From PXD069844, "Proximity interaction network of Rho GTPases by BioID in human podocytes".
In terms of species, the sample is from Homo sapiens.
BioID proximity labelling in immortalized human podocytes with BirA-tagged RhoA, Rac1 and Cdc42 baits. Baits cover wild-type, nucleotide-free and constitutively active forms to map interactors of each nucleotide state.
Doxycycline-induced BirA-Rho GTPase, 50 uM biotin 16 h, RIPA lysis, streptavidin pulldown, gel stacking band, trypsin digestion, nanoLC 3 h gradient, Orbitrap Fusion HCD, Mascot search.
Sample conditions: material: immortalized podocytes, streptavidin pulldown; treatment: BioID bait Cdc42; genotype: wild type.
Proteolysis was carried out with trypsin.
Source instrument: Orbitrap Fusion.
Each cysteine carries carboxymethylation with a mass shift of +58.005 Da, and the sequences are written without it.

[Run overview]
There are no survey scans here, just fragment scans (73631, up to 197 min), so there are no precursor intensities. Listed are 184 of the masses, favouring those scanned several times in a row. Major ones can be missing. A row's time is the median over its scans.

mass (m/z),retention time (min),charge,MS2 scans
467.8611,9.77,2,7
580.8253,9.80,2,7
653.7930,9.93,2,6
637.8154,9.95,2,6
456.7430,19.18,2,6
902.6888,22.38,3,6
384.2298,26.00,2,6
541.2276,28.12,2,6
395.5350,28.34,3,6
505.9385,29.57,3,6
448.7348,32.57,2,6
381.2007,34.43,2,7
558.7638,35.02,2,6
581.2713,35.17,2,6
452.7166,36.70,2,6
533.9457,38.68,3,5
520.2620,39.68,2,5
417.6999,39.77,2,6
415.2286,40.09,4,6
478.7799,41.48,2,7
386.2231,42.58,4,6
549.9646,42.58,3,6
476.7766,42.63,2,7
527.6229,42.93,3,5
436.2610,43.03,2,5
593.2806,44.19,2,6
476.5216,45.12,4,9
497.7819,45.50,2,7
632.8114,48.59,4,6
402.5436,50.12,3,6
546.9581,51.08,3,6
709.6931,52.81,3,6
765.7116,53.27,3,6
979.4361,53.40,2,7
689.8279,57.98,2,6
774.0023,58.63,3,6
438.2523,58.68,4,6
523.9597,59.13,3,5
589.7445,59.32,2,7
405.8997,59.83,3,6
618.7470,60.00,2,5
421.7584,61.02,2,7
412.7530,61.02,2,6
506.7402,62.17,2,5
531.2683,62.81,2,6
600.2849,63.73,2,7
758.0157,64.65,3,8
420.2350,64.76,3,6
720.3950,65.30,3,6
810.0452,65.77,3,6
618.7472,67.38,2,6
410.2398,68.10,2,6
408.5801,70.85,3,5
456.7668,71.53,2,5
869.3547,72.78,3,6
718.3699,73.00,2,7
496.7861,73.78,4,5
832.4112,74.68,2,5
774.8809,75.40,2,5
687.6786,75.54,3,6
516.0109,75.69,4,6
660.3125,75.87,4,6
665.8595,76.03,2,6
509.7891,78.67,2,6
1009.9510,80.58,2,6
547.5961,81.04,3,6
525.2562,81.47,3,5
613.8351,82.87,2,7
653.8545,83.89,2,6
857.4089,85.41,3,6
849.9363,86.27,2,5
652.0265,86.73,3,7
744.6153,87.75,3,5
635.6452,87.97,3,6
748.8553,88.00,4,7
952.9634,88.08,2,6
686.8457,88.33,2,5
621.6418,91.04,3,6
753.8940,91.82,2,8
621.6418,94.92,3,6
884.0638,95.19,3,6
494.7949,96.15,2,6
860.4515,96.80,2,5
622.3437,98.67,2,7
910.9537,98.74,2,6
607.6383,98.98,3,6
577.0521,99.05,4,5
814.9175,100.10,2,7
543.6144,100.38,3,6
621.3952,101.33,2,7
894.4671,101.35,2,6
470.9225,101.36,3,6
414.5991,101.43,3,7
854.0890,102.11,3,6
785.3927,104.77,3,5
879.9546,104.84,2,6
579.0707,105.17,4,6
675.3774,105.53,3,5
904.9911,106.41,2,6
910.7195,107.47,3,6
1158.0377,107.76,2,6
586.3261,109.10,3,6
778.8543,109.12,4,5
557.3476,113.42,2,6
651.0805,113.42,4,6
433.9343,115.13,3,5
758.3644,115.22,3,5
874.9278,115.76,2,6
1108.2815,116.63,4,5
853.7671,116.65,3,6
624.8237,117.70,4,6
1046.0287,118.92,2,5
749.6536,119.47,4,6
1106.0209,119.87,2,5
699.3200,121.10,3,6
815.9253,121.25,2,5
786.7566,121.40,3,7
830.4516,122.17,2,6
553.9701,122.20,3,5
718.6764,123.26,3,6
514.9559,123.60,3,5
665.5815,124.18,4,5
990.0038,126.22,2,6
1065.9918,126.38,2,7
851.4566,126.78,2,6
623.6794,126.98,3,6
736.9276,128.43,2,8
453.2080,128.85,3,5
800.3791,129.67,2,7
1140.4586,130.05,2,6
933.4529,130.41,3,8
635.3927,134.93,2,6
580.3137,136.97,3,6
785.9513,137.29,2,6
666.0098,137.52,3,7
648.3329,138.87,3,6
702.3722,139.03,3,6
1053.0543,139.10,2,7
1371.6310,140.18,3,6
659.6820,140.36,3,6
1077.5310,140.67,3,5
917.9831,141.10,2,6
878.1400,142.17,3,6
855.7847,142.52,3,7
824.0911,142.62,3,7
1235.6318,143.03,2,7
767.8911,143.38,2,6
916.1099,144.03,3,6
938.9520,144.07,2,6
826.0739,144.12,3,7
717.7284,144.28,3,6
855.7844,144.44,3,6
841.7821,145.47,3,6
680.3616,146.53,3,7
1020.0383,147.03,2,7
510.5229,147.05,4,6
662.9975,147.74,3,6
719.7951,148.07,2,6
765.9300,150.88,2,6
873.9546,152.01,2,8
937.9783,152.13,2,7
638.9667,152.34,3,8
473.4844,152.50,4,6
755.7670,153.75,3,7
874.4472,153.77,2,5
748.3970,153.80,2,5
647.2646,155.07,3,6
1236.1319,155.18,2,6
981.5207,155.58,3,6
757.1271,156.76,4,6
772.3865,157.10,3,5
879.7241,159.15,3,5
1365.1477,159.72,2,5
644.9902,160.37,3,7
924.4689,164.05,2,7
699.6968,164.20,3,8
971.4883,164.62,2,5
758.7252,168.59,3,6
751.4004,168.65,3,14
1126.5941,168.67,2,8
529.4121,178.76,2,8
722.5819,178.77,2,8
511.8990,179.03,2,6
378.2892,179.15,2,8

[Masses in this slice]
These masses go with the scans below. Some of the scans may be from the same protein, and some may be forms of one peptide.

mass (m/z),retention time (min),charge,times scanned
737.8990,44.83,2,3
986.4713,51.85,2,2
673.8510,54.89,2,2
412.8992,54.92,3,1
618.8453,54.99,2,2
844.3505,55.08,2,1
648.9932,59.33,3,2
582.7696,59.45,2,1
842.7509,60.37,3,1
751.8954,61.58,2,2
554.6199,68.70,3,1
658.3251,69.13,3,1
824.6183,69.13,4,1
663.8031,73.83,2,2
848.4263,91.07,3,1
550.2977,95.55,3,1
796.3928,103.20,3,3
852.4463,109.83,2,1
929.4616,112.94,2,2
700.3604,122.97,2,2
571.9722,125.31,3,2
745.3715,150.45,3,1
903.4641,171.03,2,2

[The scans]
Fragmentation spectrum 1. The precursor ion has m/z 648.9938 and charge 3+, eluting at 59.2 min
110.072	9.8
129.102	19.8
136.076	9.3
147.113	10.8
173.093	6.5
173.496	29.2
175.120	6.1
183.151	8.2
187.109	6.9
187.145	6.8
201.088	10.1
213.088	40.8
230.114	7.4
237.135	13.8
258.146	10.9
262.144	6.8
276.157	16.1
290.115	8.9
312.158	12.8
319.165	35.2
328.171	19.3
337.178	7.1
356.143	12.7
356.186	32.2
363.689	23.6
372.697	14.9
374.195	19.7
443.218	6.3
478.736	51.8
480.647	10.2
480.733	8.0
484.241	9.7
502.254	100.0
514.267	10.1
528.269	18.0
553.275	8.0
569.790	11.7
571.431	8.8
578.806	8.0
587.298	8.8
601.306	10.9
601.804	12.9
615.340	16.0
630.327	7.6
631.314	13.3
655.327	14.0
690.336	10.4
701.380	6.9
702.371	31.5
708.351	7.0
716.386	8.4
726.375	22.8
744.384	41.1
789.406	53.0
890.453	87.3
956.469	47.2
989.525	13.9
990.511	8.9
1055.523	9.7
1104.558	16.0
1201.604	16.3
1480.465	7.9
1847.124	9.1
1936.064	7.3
Proposed peptide: HVHPTTAPDVTSSLPEEK
Posterior probability: 99%
Source protein: Myosin phosphatase Rho-interacting protein (MPRIP, Q6WCQ1)
Fragment assignments: 147.11 is y1, 276.16 is y2, 502.25 is y4, 615.34 is y5, 702.37 is y6, 789.41 is y7, 890.45 is y8, 989.53 is y9, 1104.56 is y10, 1201.60 is y11, 601.31 is y11(2+), 237.14 is b2, 374.20 is b3, 337.18 is b6(2+), 744.38 is b7, 372.70 is b7(2+), 956.47 is b9, 478.74 is b9(2+), 1055.52 is b10, 528.27 is b10(2+), 129.10 is y1-H2O, 258.15 is y2-H2O, 484.24 is y4-H2O, 356.19 is b3-H2O, 655.33 is b6-H2O, 328.17 is b6-H2O(2+), 726.38 is b7-H2O, 363.69 is b7-H2O(2+), 569.79 is b11-H2O(2+), 716.39 is a7, 173.09 is internal-TA, 213.09 is internal-PD, 312.16 is internal-PDV, 110.07 is H immonium, 601.80 is y11(2+) M+1

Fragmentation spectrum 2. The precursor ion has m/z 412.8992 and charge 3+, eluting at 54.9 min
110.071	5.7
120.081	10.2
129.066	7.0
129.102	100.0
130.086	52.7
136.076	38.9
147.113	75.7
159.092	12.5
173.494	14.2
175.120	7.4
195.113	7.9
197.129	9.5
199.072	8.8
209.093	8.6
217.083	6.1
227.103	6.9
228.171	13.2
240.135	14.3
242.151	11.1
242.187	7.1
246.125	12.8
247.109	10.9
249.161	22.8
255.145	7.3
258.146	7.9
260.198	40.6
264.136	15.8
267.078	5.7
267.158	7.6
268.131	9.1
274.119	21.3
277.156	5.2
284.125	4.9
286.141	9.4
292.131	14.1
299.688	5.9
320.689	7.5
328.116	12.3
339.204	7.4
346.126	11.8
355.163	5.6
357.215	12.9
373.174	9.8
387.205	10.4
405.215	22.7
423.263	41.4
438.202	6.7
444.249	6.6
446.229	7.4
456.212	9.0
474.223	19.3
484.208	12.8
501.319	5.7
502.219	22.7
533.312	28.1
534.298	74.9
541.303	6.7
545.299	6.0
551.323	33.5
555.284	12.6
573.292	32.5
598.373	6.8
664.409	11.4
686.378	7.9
Proposed peptide: VKESEIQYLK
Posterior probability: 99%
Source protein: Myosin phosphatase Rho-interacting protein (MPRIP, Q6WCQ1)
Fragment assignments: 147.11 is y1, 260.20 is y2, 423.26 is y3, 551.32 is y4, 664.41 is y5, 228.17 is b2, 357.22 is b3, 444.25 is b4, 573.29 is b5, 686.38 is b6, 129.10 is y1-H2O, 130.09 is y1-NH3, 242.19 is y2-H2O, 533.31 is y4-H2O, 534.30 is y4-NH3, 339.20 is b3-H2O, 555.28 is b5-H2O, 545.30 is a5, 199.07 is internal-ES-H2O, 217.08 is internal-ES, 240.14 is internal-KE-H2O, 242.15 is internal-IQ, 249.16 is internal-YL-CO, 258.15 is internal-KE, 264.14 is internal-QY-CO, 277.16 is internal-YL, 292.13 is internal-QY, 328.12 is internal-ESE-H2O, 346.13 is internal-ESE, 405.22 is internal-IQY, 474.22 is internal-KESE, 136.08 is Y immonium

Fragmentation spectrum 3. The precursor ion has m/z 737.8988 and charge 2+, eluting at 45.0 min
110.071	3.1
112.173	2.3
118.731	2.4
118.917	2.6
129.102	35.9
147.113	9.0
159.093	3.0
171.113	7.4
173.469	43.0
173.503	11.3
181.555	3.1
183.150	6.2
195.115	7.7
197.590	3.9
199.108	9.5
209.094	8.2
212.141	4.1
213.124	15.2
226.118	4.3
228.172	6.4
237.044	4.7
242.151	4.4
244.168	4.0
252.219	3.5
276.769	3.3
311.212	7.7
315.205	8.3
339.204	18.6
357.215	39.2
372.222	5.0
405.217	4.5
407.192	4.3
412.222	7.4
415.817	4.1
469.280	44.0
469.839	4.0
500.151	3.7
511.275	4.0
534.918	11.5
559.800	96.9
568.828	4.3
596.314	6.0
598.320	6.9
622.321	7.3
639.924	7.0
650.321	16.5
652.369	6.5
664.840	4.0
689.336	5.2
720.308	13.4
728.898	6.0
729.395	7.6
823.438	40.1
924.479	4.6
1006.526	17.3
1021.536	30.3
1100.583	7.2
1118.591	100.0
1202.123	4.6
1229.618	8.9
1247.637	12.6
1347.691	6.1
Proposed peptide: KVEPPTPQEPGPAK
Posterior probability: 99%
Source protein: Myosin phosphatase Rho-interacting protein (MPRIP, Q6WCQ1)
Fragment assignments: 147.11 is y1, 315.21 is y3, 372.22 is y4, 469.28 is y5, 598.32 is y6, 823.44 is y8, 412.22 is y8(2+), 924.48 is y9, 1021.54 is y10, 511.28 is y10(2+), 1118.59 is y11, 559.80 is y11(2+), 1247.64 is y12, 228.17 is b2, 357.22 is b3, 652.37 is b6, 1006.53 is b9, 129.10 is y1-H2O, 1100.58 is y11-H2O, 1229.62 is y12-H2O, 339.20 is b3-H2O, 728.90 is p-H2O(2+), 729.40 is p-NH3(2+), 171.11 is internal-PT-CO, 195.12 is internal-PP, 199.11 is internal-PT, 226.12 is internal-PQ, 650.32 is internal-PPTPQE

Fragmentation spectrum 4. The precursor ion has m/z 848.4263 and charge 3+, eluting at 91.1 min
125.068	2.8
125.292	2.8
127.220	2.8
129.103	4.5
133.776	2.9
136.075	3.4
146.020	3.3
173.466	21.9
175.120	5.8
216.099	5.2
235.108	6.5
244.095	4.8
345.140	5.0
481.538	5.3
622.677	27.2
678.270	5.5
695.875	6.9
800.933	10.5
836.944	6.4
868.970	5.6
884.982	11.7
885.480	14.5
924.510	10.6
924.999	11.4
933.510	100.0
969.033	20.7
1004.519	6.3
Proposed peptide: DFTNEAPPAPLPDASASPLSPHRR
Posterior probability: 90%
Source protein: Myosin phosphatase Rho-interacting protein (MPRIP, Q6WCQ1)
Fragment assignments: 175.12 is y1, 695.88 is y13(2+), 800.93 is y15(2+), 884.98 is y17(2+), 933.51 is y18(2+), 969.03 is y19(2+), 678.27 is b6, 924.51 is y18-H2O(2+), 925.00 is y18-NH3(2+), 235.11 is a2, 216.10 is internal-TN, 244.10 is internal-NE, 885.48 is y17(2+) M+1

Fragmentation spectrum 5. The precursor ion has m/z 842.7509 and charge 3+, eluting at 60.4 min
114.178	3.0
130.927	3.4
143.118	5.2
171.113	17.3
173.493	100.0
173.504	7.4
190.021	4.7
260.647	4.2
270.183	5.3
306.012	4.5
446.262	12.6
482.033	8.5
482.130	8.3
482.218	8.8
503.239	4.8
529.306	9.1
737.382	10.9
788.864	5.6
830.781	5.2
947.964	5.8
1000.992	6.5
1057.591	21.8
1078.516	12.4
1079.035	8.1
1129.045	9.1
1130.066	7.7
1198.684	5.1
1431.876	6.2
Proposed peptide: no confident match

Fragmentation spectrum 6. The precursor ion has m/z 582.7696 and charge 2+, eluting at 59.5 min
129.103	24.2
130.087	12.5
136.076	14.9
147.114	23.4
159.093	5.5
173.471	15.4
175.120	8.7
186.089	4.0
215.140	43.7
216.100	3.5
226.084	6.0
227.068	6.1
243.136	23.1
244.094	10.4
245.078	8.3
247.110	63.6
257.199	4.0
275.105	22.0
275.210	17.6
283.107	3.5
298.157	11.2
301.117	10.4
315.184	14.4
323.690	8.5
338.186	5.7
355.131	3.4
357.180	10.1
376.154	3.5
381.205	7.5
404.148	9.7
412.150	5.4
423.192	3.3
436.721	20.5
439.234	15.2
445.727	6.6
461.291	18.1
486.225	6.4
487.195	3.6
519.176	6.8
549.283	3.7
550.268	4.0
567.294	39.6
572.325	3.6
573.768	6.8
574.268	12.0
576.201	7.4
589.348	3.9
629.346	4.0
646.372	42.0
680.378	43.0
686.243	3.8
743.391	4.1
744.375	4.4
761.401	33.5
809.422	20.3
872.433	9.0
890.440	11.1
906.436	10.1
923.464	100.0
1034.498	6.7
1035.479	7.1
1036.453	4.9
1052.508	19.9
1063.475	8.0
Proposed peptide: [Gln->pyro-Glu]-QYEDGQWKK
Posterior probability: 99%
Source protein: Myosin phosphatase Rho-interacting protein (MPRIP, Q6WCQ1)
Fragment assignments: 147.11 is y1, 275.21 is y2, 461.29 is y3, 589.35 is y4, 646.37 is y5, 323.69 is y5(2+), 761.40 is y6, 381.21 is y6(2+), 890.44 is y7, 445.73 is y7(2+), 275.11 is b2, 404.15 is b3, 519.18 is b4, 576.20 is b5, 129.10 is y1-H2O, 130.09 is y1-NH3, 257.20 is y2-H2O, 572.33 is y4-NH3, 629.35 is y5-NH3, 743.39 is y6-H2O, 744.38 is y6-NH3, 872.43 is y7-H2O, 436.72 is y7-H2O(2+), 686.24 is b6-H2O, 247.11 is a2, 376.15 is a3, 573.77 is p-H2O(2+), 186.09 is internal-GQ, 227.07 is internal-ED-H2O, 245.08 is internal-ED, 301.12 is internal-DGQ, 315.18 is internal-WK, 487.20 is internal-DGQW, 136.08 is Y immonium, 159.09 is W immonium

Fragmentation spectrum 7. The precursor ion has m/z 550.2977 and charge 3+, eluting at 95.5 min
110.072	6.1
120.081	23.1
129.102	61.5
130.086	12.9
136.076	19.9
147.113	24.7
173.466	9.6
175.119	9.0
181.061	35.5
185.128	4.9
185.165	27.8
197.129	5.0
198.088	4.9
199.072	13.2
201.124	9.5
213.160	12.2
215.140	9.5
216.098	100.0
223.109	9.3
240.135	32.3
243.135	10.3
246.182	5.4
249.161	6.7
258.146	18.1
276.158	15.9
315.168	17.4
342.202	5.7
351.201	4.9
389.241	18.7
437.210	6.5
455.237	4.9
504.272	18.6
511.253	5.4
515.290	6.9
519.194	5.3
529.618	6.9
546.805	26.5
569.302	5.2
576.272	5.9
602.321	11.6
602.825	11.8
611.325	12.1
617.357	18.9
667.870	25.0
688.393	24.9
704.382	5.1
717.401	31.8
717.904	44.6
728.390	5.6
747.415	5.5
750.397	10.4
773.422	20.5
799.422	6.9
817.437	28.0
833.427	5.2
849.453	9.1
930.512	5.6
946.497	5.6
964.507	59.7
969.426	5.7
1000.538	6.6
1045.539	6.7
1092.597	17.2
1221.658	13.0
Proposed peptide: SQVIEKFEALDIEK
Posterior probability: 99%
Source protein: Myosin phosphatase Rho-interacting protein (MPRIP, Q6WCQ1)
Fragment assignments: 147.11 is y1, 276.16 is y2, 389.24 is y3, 504.27 is y4, 617.36 is y5, 688.39 is y6, 817.44 is y7, 964.51 is y8, 1092.60 is y9, 546.81 is y9(2+), 1221.66 is y10, 611.33 is y10(2+), 667.87 is y11(2+), 717.40 is y12(2+), 216.10 is b2, 315.17 is b3, 129.10 is y1-H2O, 130.09 is y1-NH3, 258.15 is y2-H2O, 799.42 is y7-H2O, 946.50 is y8-H2O, 602.32 is y10-H2O(2+), 602.83 is y10-NH3(2+), 198.09 is b2-H2O, 199.07 is b2-NH3, 185.13 is internal-AL, 185.17 is internal-VI-CO, 213.16 is internal-VI, 215.14 is internal-IE-CO, 243.14 is internal-IE, 342.20 is internal-VIE, 120.08 is F immonium, 717.90 is y12(2+) M+1

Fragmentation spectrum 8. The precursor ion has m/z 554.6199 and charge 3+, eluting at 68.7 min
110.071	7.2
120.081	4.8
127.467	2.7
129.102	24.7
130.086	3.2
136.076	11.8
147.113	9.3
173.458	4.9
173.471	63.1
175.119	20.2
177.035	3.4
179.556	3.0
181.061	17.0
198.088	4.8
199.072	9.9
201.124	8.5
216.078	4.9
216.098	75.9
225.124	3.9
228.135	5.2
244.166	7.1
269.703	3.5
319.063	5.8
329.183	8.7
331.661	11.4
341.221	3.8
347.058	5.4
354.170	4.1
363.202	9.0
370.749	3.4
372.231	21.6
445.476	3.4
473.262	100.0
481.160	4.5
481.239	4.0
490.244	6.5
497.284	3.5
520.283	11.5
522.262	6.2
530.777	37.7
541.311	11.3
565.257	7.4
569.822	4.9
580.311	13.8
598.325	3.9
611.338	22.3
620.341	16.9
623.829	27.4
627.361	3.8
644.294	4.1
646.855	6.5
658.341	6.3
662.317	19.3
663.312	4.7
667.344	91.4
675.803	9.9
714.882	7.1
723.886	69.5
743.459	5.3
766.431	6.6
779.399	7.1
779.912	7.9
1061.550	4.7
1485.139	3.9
Proposed peptide: SQISSVN[Deamidated]SDVEALRR
Posterior probability: 99%
Source protein: Myosin phosphatase Rho-interacting protein (MPRIP, Q6WCQ1)
Fragment assignments: 175.12 is y1, 743.46 is y6, 372.23 is y6(2+), 473.26 is y8(2+), 530.78 is y9(2+), 580.31 is y10(2+), 623.83 is y11(2+), 667.34 is y12(2+), 723.89 is y13(2+), 216.10 is b2, 329.18 is b3, 627.36 is y5-NH3, 522.26 is y9-NH3(2+), 658.34 is y12-H2O(2+), 714.88 is y13-H2O(2+), 779.40 is y14-NH3(2+), 198.09 is b2-H2O, 199.07 is b2-NH3, 201.12 is internal-IS

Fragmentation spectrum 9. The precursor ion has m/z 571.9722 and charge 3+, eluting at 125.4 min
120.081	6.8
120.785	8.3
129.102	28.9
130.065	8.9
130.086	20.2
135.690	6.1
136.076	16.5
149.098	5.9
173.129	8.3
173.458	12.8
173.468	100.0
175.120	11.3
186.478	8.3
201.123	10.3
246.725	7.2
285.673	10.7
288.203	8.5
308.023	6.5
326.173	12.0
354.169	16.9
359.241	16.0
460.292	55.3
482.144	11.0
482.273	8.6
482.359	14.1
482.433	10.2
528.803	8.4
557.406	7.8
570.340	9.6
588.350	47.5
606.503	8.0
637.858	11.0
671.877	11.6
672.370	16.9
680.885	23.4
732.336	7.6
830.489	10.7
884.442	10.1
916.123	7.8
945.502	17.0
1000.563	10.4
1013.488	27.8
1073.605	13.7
Proposed peptide: [Gln->pyro-Glu]-QEISSLKDELQTALR
Posterior probability: 99%
Source protein: Myosin phosphatase Rho-interacting protein (MPRIP, Q6WCQ1)
Fragment assignments: 175.12 is y1, 288.20 is y2, 359.24 is y3, 460.29 is y4, 588.35 is y5, 830.49 is y7, 945.50 is y8, 1073.61 is y9, 680.89 is y12(2+), 354.17 is b3, 884.44 is b8, 1013.49 is b9, 570.34 is y5-H2O, 285.67 is y5-H2O(2+), 671.88 is y12-H2O(2+), 672.37 is y12-NH3(2+), 326.17 is a3, 173.13 is internal-IS-CO, 201.12 is internal-IS

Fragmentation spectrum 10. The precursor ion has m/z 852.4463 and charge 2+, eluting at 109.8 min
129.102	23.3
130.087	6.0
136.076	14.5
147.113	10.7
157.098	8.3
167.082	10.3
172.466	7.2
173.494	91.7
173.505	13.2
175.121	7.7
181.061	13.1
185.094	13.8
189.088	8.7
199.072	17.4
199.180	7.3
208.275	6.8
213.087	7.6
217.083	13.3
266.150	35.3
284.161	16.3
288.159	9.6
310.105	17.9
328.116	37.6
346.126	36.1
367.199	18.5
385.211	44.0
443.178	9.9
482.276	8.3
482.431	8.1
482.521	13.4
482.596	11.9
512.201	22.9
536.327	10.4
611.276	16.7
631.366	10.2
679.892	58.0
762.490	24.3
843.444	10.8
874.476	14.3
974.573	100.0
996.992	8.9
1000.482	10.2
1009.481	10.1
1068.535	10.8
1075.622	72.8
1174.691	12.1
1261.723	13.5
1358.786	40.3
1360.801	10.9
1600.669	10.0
Proposed peptide: [Formyl]-STEPSVTPDLLNFKK
Posterior probability: 75%
Competing matches: S[Formyl]TEPSVTPDLLNFKK 10%; other 15%
The site of the modification is ambiguous.
Source protein: Myosin phosphatase Rho-interacting protein (MPRIP, Q6WCQ1)
Fragment assignments, taking the likeliest candidate: 147.11 is y1, 536.33 is y4, 762.49 is y6, 974.57 is y8, 1075.62 is y9, 1174.69 is y10, 1261.72 is y11, 631.37 is y11(2+), 1358.79 is y12, 679.89 is y12(2+), 217.08 is b2, 346.13 is b3, 443.18 is b4, 129.10 is y1-H2O, 130.09 is y1-NH3, 199.07 is b2-H2O, 328.12 is b3-H2O, 512.20 is b5-H2O, 611.28 is b6-H2O, 189.09 is a2, 843.44 is p-H2O(2+), 157.10 is internal-PS-CO, 167.08 is internal-PS-H2O, 185.09 is internal-PS, 213.09 is internal-PD, 266.15 is internal-PSV-H2O, 284.16 is internal-PSV, 288.16 is internal-SVT, 385.21 is internal-PSVT

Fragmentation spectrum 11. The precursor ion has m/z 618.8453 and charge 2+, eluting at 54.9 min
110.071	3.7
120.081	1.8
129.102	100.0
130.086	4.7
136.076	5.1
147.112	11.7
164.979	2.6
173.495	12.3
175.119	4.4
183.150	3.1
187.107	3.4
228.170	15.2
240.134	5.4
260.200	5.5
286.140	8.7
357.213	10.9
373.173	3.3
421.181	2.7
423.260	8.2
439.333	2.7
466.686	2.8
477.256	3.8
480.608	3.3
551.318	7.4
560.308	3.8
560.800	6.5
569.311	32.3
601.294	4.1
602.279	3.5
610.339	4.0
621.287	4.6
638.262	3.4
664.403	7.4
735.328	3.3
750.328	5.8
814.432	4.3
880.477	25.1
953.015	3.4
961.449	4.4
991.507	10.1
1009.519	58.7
The same neutral mass as scan 2, at another charge and at about the same time. Recurring here: scan 2's b2, b3, y1, y2, y3, y4 and y5.
Proposed peptide: VKESEIQYLK
Posterior probability: 99%
Source protein: Myosin phosphatase Rho-interacting protein (MPRIP, Q6WCQ1)
Fragment assignments: 147.11 is y1, 260.20 is y2, 423.26 is y3, 551.32 is y4, 664.40 is y5, 880.48 is y7, 1009.52 is y8, 569.31 is y9(2+), 228.17 is b2, 357.21 is b3, 814.43 is b7, 129.10 is y1-H2O, 130.09 is y1-NH3, 991.51 is y8-H2O, 560.31 is y9-H2O(2+), 560.80 is y9-NH3(2+), 136.08 is Y immonium

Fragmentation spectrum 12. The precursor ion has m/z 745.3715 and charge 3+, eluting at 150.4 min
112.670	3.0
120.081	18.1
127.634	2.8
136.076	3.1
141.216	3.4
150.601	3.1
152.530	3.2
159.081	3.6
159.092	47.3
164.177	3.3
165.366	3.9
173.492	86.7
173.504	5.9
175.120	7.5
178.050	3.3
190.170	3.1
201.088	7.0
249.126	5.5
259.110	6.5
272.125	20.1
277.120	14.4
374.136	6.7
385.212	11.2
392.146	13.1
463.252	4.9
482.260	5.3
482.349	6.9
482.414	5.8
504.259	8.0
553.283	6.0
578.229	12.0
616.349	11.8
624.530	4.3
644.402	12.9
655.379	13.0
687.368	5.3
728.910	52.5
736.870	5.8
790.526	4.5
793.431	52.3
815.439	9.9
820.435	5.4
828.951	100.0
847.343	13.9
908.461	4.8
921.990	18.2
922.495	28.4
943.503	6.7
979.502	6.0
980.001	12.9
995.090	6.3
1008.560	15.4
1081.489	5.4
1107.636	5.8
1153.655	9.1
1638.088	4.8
Proposed peptide: [Formyl]-TFDWAEFRPIQQALAQER
Posterior probability: 85%
Competing matches: other 15%
Source protein: Myosin phosphatase Rho-interacting protein (MPRIP, Q6WCQ1)
Fragment assignments: 175.12 is y1, 616.35 is y5, 815.44 is y7, 943.50 is y8, 1153.66 is y10, 655.38 is y11(2+), 728.91 is y12(2+), 793.43 is y13(2+), 828.95 is y14(2+), 921.99 is y15(2+), 979.50 is y16(2+), 277.12 is b2, 392.15 is b3, 578.23 is b4, 1081.49 is b8, 463.25 is y8-H2O(2+), 820.44 is y14-NH3(2+), 259.11 is b2-H2O, 374.14 is b3-H2O, 249.13 is a2, 201.09 is internal-AE, 504.26 is internal-AEFR, 120.08 is F immonium, 159.09 is W immonium, 922.50 is y15(2+) M+1, 980.00 is y16(2+) M+1

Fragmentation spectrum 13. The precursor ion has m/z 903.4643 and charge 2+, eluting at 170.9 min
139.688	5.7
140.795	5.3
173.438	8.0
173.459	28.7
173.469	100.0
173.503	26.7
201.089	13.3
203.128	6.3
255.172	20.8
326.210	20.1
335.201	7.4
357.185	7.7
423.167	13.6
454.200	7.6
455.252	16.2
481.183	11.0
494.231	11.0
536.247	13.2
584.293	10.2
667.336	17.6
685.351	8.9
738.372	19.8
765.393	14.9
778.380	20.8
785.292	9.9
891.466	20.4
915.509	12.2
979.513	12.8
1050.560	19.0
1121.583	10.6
Proposed peptide: [Formyl]-LLAEETAATISAIEAM[Oxidation]K
Posterior probability: 90%
Source protein: Myosin phosphatase Rho-interacting protein (MPRIP, Q6WCQ1)
Fragment assignments: 494.23 is y4, 765.39 is y7, 979.51 is y9, 1050.56 is y10, 1121.58 is y11, 255.17 is b2, 326.21 is b3, 455.25 is b4, 584.29 is b5, 685.35 is b6, 667.34 is b6-H2O, 738.37 is b7-H2O

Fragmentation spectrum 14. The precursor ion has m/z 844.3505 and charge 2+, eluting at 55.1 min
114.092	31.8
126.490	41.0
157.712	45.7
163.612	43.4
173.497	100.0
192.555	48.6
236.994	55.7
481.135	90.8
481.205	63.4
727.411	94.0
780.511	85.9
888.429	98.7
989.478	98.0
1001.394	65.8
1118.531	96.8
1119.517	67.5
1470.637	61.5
Proposed peptide: SSCSFETCPRPTEK
Posterior probability: 90%
Source protein: Myosin phosphatase Rho-interacting protein (MPRIP, Q6WCQ1)
Fragment assignments: 727.41 is y6, 888.43 is y7, 989.48 is y8, 1118.53 is y9

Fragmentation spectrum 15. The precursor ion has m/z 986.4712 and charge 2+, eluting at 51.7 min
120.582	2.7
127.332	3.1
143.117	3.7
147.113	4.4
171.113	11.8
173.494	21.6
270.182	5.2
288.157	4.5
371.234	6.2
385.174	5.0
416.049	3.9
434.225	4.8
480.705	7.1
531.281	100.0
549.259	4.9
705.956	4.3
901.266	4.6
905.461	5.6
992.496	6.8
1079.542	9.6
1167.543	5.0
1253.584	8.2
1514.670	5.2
Proposed peptide: VAVTSSSSSSSSSSSIPSAEK
Posterior probability: 99%
Source protein: Myosin phosphatase Rho-interacting protein (MPRIP, Q6WCQ1)
Fragment assignments: 147.11 is y1, 434.23 is y4, 531.28 is y5, 905.46 is y9, 992.50 is y10, 1079.54 is y11, 1253.58 is y13, 1514.67 is y16, 171.11 is b2, 270.18 is b3, 371.23 is b4, 143.12 is a2, 288.16 is internal-VTS, 385.17 is internal-PSAE

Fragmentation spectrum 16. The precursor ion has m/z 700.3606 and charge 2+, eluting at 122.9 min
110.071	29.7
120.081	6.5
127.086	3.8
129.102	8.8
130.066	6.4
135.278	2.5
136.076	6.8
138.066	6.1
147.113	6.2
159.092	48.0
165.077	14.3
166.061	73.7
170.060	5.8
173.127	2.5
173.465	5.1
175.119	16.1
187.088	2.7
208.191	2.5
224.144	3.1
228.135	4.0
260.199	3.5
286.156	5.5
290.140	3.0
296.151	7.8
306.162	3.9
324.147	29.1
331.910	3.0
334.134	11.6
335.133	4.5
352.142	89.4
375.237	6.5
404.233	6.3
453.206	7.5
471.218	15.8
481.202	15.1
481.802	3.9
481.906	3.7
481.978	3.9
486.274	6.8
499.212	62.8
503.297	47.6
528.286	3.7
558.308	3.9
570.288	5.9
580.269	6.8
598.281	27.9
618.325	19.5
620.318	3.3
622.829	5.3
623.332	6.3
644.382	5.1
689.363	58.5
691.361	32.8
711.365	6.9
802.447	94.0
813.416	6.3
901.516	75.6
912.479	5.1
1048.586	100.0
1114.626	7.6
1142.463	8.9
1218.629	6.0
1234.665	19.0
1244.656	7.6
Proposed peptide: [Formyl]-HWFVLADQSLR
Posterior probability: 90%
Source protein: Myosin phosphatase Rho-interacting protein (MPRIP, Q6WCQ1)
Fragment assignments: 175.12 is y1, 375.24 is y3, 503.30 is y4, 618.33 is y5, 689.36 is y6, 802.45 is y7, 901.52 is y8, 1048.59 is y9, 1234.67 is y10, 166.06 is b1, 352.14 is b2, 499.21 is b3, 598.28 is b4, 711.37 is b5, 486.27 is y4-NH3, 334.13 is b2-H2O, 481.20 is b3-H2O, 580.27 is b4-H2O, 138.07 is a1, 324.15 is a2, 471.22 is a3, 570.29 is a4, 691.36 is p-H2O(2+), 110.07 is H immonium, 120.08 is F immonium, 159.09 is W immonium

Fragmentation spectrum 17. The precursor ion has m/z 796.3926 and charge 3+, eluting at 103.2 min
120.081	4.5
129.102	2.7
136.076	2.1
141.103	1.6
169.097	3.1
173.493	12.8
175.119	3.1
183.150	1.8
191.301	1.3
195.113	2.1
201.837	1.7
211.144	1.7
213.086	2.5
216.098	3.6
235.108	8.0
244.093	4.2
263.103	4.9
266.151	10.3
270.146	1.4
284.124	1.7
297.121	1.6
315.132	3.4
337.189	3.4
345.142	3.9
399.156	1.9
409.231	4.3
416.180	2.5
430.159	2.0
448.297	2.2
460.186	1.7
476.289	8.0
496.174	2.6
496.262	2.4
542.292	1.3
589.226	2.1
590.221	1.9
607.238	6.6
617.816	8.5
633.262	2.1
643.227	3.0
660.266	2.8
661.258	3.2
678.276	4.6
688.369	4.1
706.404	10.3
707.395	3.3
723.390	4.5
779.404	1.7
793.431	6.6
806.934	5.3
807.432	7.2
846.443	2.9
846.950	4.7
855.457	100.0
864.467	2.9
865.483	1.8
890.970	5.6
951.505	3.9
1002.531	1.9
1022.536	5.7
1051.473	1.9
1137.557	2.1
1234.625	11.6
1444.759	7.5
Against scan 4, this peptide measures about 156.10 Da lighter. The peaks in common include that scan's b6 and y1. Shifted by that mass, divided by the ion's charge: scan 4's y13(2+) to 617.82 (y12(2+) here), y17(2+) to 806.93 (y16(2+) here), y18(2+) to 855.46 (y17(2+) here), y19(2+) to 890.97 (y18(2+) here).
Proposed peptide: DFTNEAPPAPLPDASASPLSPHR
Posterior probability: 99%
Source protein: Myosin phosphatase Rho-interacting protein (MPRIP, Q6WCQ1)
Fragment assignments: 175.12 is y1, 409.23 is y3, 496.26 is y4, 706.40 is y6, 793.43 is y7, 864.47 is y8, 951.51 is y9, 1022.54 is y10, 1137.56 is y11, 1234.63 is y12, 617.82 is y12(2+), 1444.76 is y14, 806.93 is y16(2+), 855.46 is y17(2+), 890.97 is y18(2+), 263.10 is b2, 607.24 is b5, 678.28 is b6, 846.44 is y8-H2O, 846.95 is y17-NH3(2+), 460.19 is b4-H2O, 589.23 is b5-H2O, 590.22 is b5-NH3, 660.27 is b6-H2O, 661.26 is b6-NH3, 235.11 is a2, 141.10 is internal-AP-CO, 169.10 is internal-AP, 183.15 is internal-PL-CO, 195.11 is internal-PP, 211.14 is internal-PL, 213.09 is internal-PD, 216.10 is internal-TN, 244.09 is internal-NE, 266.15 is internal-APP, 284.12 is internal-PDA, 297.12 is internal-NEA-H2O, 315.13 is internal-NEA, 337.19 is internal-APPA, 345.14 is internal-TNE, 416.18 is internal-TNEA, 476.29 is internal-PPAPL, 120.08 is F immonium, 807.43 is y16(2+) M+1

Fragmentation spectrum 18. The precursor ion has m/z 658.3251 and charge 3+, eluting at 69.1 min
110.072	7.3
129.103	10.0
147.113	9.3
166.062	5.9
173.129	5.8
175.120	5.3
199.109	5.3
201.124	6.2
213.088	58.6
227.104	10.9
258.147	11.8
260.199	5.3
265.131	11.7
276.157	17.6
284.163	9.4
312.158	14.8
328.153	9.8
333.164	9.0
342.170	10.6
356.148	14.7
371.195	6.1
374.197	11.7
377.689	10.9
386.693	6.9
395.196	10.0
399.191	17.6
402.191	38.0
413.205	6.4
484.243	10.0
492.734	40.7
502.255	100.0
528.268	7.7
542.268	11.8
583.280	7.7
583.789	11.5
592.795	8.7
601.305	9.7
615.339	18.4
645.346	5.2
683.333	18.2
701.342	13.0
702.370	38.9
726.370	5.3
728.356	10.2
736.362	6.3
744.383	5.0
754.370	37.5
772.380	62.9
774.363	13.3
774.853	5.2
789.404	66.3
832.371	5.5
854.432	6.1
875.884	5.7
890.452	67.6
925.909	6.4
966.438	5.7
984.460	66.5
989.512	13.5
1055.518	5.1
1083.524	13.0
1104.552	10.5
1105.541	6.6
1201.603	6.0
Relative to scan 1, this peptide measures about 27.99 Da heavier. Recurring here: that scan's y5, y6, y7, y8, y9, y10, y11 and y11(2+). Shifted by that mass, divided by the ion's charge: scan 1's b2 to 265.13, b3 to 402.19, b7 to 772.38, b7(2+) to 386.69, b9 to 984.46.
Proposed peptide: [Formyl]-HVHPTTAPDVTSSLPEEK
Posterior probability: 85%
Competing matches: other 15%
Source protein: Myosin phosphatase Rho-interacting protein (MPRIP, Q6WCQ1)
Fragment assignments: 147.11 is y1, 276.16 is y2, 502.26 is y4, 615.34 is y5, 702.37 is y6, 789.40 is y7, 890.45 is y8, 989.51 is y9, 1104.55 is y10, 1201.60 is y11, 601.31 is y11(2+), 166.06 is b1, 265.13 is b2, 402.19 is b3, 701.34 is b6, 772.38 is b7, 386.69 is b7(2+), 984.46 is b9, 492.73 is b9(2+), 1083.52 is b10, 542.27 is b10(2+), 592.80 is b11(2+), 736.36 is b14(2+), 129.10 is y1-H2O, 258.15 is y2-H2O, 484.24 is y4-H2O, 683.33 is b6-H2O, 342.17 is b6-H2O(2+), 754.37 is b7-H2O, 377.69 is b7-H2O(2+), 583.79 is b11-H2O(2+), 374.20 is a3, 744.38 is a7, 173.13 is internal-VT-CO, 199.11 is internal-PT, 201.12 is internal-VT, 213.09 is internal-PD, 227.10 is internal-PE, 312.16 is internal-PDV, 356.15 is internal-PEE, 371.20 is internal-PTTA, 413.21 is internal-PDVT, 583.28 is internal-PTTAPD, 110.07 is H immonium

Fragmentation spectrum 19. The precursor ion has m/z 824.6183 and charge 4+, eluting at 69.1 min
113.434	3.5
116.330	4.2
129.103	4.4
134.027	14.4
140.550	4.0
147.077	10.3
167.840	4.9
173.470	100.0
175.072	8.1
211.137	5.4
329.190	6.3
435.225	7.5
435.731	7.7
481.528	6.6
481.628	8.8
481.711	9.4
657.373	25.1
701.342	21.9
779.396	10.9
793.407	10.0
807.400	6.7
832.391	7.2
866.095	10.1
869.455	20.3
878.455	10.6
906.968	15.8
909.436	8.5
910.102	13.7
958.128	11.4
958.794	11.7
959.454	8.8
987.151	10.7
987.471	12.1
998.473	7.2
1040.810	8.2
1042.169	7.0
Proposed peptide: SSCSFETCPRPTEKQEAELGEPDPEQKR via the M+1 peak
Posterior probability: 90%
Source protein: Myosin phosphatase Rho-interacting protein (MPRIP, Q6WCQ1)
Fragment assignments: 657.37 is y5, 329.19 is y5(2+), 869.46 is y7, 435.23 is y7(2+), 998.47 is y8, 832.39 is y21(3+), 866.10 is y22(3+), 958.13 is y24(3+), 987.15 is y25(3+), 1040.81 is y26(3+), 175.07 is b2, 147.08 is a2, 435.73 is y7(2+) M+1

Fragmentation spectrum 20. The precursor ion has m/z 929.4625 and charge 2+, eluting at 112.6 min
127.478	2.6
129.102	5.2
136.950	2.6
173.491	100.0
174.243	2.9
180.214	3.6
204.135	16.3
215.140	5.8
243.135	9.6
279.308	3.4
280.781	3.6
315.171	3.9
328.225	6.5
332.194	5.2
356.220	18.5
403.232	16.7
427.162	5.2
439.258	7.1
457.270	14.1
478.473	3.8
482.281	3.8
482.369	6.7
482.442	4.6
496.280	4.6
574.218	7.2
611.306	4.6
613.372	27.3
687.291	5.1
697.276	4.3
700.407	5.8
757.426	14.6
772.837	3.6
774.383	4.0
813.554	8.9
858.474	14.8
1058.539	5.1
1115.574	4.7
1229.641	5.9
Proposed peptide: [Formyl]-TLLTGDGGGEATGSPLAQGK
Posterior probability: 80%
Competing matches: other 20%
Source protein: Myosin phosphatase Rho-interacting protein (MPRIP, Q6WCQ1), if the peptide is right
Fragment assignments: 204.14 is y2, 332.19 is y3, 403.23 is y4, 613.37 is y6, 700.41 is y7, 757.43 is y8, 858.47 is y9, 1115.57 is y12, 243.14 is b2, 356.22 is b3, 457.27 is b4, 129.10 is y1-H2O, 315.17 is y3-NH3, 439.26 is b4-H2O, 496.28 is b5-H2O, 611.31 is b6-H2O, 215.14 is a2, 328.23 is a3

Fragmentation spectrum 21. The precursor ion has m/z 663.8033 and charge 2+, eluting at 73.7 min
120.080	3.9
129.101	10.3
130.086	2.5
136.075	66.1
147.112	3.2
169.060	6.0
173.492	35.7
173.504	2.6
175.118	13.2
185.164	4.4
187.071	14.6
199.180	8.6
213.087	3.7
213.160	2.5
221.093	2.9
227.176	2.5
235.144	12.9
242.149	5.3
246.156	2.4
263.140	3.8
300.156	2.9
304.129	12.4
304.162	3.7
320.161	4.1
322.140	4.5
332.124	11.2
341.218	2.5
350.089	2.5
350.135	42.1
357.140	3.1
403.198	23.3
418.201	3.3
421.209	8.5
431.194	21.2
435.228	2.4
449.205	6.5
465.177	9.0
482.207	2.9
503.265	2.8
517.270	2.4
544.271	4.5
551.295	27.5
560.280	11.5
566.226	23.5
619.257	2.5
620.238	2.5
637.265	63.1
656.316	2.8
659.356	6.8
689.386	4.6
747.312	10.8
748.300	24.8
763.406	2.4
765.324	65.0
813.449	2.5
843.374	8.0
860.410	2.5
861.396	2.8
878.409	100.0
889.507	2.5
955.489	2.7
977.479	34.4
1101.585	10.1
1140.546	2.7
Proposed peptide: EGYVLQATCER
Posterior probability: 99%
Source protein: Myosin phosphatase Rho-interacting protein (MPRIP, Q6WCQ1)
Fragment assignments: 175.12 is y1, 304.16 is y2, 465.18 is y3, 566.23 is y4, 637.27 is y5, 765.32 is y6, 878.41 is y7, 977.48 is y8, 1140.55 is y9, 187.07 is b2, 350.14 is b3, 449.21 is b4, 619.26 is y5-H2O, 620.24 is y5-NH3, 747.31 is y6-H2O, 748.30 is y6-NH3, 169.06 is b2-H2O, 332.12 is b3-H2O, 431.19 is b4-H2O, 544.27 is b5-H2O, 322.14 is a3, 421.21 is a4, 185.16 is internal-VL-CO, 213.16 is internal-VL, 221.09 is internal-GY, 235.14 is internal-YV-CO, 242.15 is internal-LQ, 263.14 is internal-YV, 320.16 is internal-GYV, 341.22 is internal-VLQ, 136.08 is Y immonium

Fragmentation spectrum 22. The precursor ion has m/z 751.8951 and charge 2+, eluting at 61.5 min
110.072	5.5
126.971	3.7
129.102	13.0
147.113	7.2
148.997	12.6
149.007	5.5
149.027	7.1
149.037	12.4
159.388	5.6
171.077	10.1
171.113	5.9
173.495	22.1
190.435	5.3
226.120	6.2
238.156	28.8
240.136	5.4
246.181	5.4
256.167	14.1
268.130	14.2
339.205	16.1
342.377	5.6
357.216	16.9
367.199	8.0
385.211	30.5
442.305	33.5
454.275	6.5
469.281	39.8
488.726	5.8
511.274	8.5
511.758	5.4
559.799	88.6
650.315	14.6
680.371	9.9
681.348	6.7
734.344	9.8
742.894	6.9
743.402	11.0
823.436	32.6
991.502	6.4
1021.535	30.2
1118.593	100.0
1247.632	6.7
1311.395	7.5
Proposed peptide: K[Formyl]VEPPTPQEPGPAK
Posterior probability: 20%
Competing matches: [Formyl]-KVEPPTPQEPGPAK 10%; other 70%
The site of the modification is ambiguous.
Source protein: Myosin phosphatase Rho-interacting protein (MPRIP, Q6WCQ1), if the peptide is right
Fragment assignments, taking the likeliest candidate: 147.11 is y1, 469.28 is y5, 823.44 is y8, 1021.54 is y10, 511.27 is y10(2+), 1118.59 is y11, 559.80 is y11(2+), 1247.63 is y12, 256.17 is b2, 385.21 is b3, 680.37 is b6, 238.16 is b2-H2O, 367.20 is b3-H2O, 129.10 is a1, 357.22 is a3, 742.89 is p-H2O(2+), 226.12 is internal-PQ, 650.32 is internal-PPTPQE, 743.40 is p-H2O(2+) M+1

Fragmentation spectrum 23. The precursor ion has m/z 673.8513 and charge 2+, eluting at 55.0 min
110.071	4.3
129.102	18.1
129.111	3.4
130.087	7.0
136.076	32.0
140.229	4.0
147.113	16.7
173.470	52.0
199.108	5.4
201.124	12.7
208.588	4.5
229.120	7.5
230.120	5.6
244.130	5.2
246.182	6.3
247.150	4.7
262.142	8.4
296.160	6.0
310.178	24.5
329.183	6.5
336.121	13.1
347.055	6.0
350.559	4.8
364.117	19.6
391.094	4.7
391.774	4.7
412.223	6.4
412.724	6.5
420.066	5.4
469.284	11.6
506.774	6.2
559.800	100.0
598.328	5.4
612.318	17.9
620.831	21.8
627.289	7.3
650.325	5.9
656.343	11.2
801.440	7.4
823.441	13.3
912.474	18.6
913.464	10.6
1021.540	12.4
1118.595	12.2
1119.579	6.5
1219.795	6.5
Compared with scan 3, this peptide measures about 128.10 Da lighter. Recurring here: scan 3's y1, y5, y6, y8, y8(2+), y10, y11 and y11(2+). Shifted by that mass: scan 3's b3 to 229.12 (b2 here).
Proposed peptide: VEPPTPQEPGPAK
Posterior probability: 99%
Source protein: Myosin phosphatase Rho-interacting protein (MPRIP, Q6WCQ1)
Fragment assignments: 147.11 is y1, 469.28 is y5, 598.33 is y6, 823.44 is y8, 412.22 is y8(2+), 1021.54 is y10, 1118.60 is y11, 559.80 is y11(2+), 229.12 is b2, 129.10 is y1-H2O, 130.09 is y1-NH3, 201.12 is a2, 412.72 is y8(2+) M+1

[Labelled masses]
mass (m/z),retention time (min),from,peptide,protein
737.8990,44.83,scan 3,KVEPPTPQEPGPAK,MPRIP
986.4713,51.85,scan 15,VAVTSSSSSSSSSSSIPSAEK,MPRIP
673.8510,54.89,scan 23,VEPPTPQEPGPAK,MPRIP
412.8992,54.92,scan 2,VKESEIQYLK,MPRIP
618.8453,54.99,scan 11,VKESEIQYLK,MPRIP
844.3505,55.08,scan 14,SSCSFETCPRPTEK,MPRIP
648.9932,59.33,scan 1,HVHPTTAPDVTSSLPEEK,MPRIP
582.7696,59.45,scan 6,[Gln->pyro-Glu]-QYEDGQWKK,MPRIP
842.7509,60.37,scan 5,no label,-
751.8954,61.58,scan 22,K[Formyl]VEPPTPQEPGPAK (only a guess),"MPRIP, if the peptide is right"
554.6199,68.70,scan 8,SQISSVN[Deamidated]SDVEALRR,MPRIP
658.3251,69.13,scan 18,[Formyl]-HVHPTTAPDVTSSLPEEK,MPRIP
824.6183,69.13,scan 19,SSCSFETCPRPTEKQEAELGEPDPEQKR via the M+1 peak,MPRIP
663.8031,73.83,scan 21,EGYVLQATCER,MPRIP
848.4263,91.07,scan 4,DFTNEAPPAPLPDASASPLSPHRR,MPRIP
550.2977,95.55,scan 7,SQVIEKFEALDIEK,MPRIP
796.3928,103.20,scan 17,DFTNEAPPAPLPDASASPLSPHR,MPRIP
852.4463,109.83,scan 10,[Formyl]-STEPSVTPDLLNFKK (site uncertain),MPRIP
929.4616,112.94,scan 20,[Formyl]-TLLTGDGGGEATGSPLAQGK (uncertain),"MPRIP, if the peptide is right"
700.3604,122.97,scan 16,[Formyl]-HWFVLADQSLR,MPRIP
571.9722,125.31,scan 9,[Gln->pyro-Glu]-QEISSLKDELQTALR,MPRIP
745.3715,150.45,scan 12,[Formyl]-TFDWAEFRPIQQALAQER,MPRIP
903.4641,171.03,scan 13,[Formyl]-LLAEETAATISAIEAM[Oxidation]K,MPRIP

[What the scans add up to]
- Scans 1, 2, 3, 4, 6, 7, 8, 9, 10, 11, 12, 13, 14, 15, 16, 17, 18, 19, 21 and 23: 18 peptides of Myosin phosphatase Rho-interacting protein (MPRIP, Q6WCQ1). These scans cover residues 161-195, 301-314, 346-369, 377-391, 397-416, 481-498, 501-528, 542-559, 716-726, 760-776, 793-807 and 908-932 of its 1025 residues. Scans 20 and 22 may belong here too.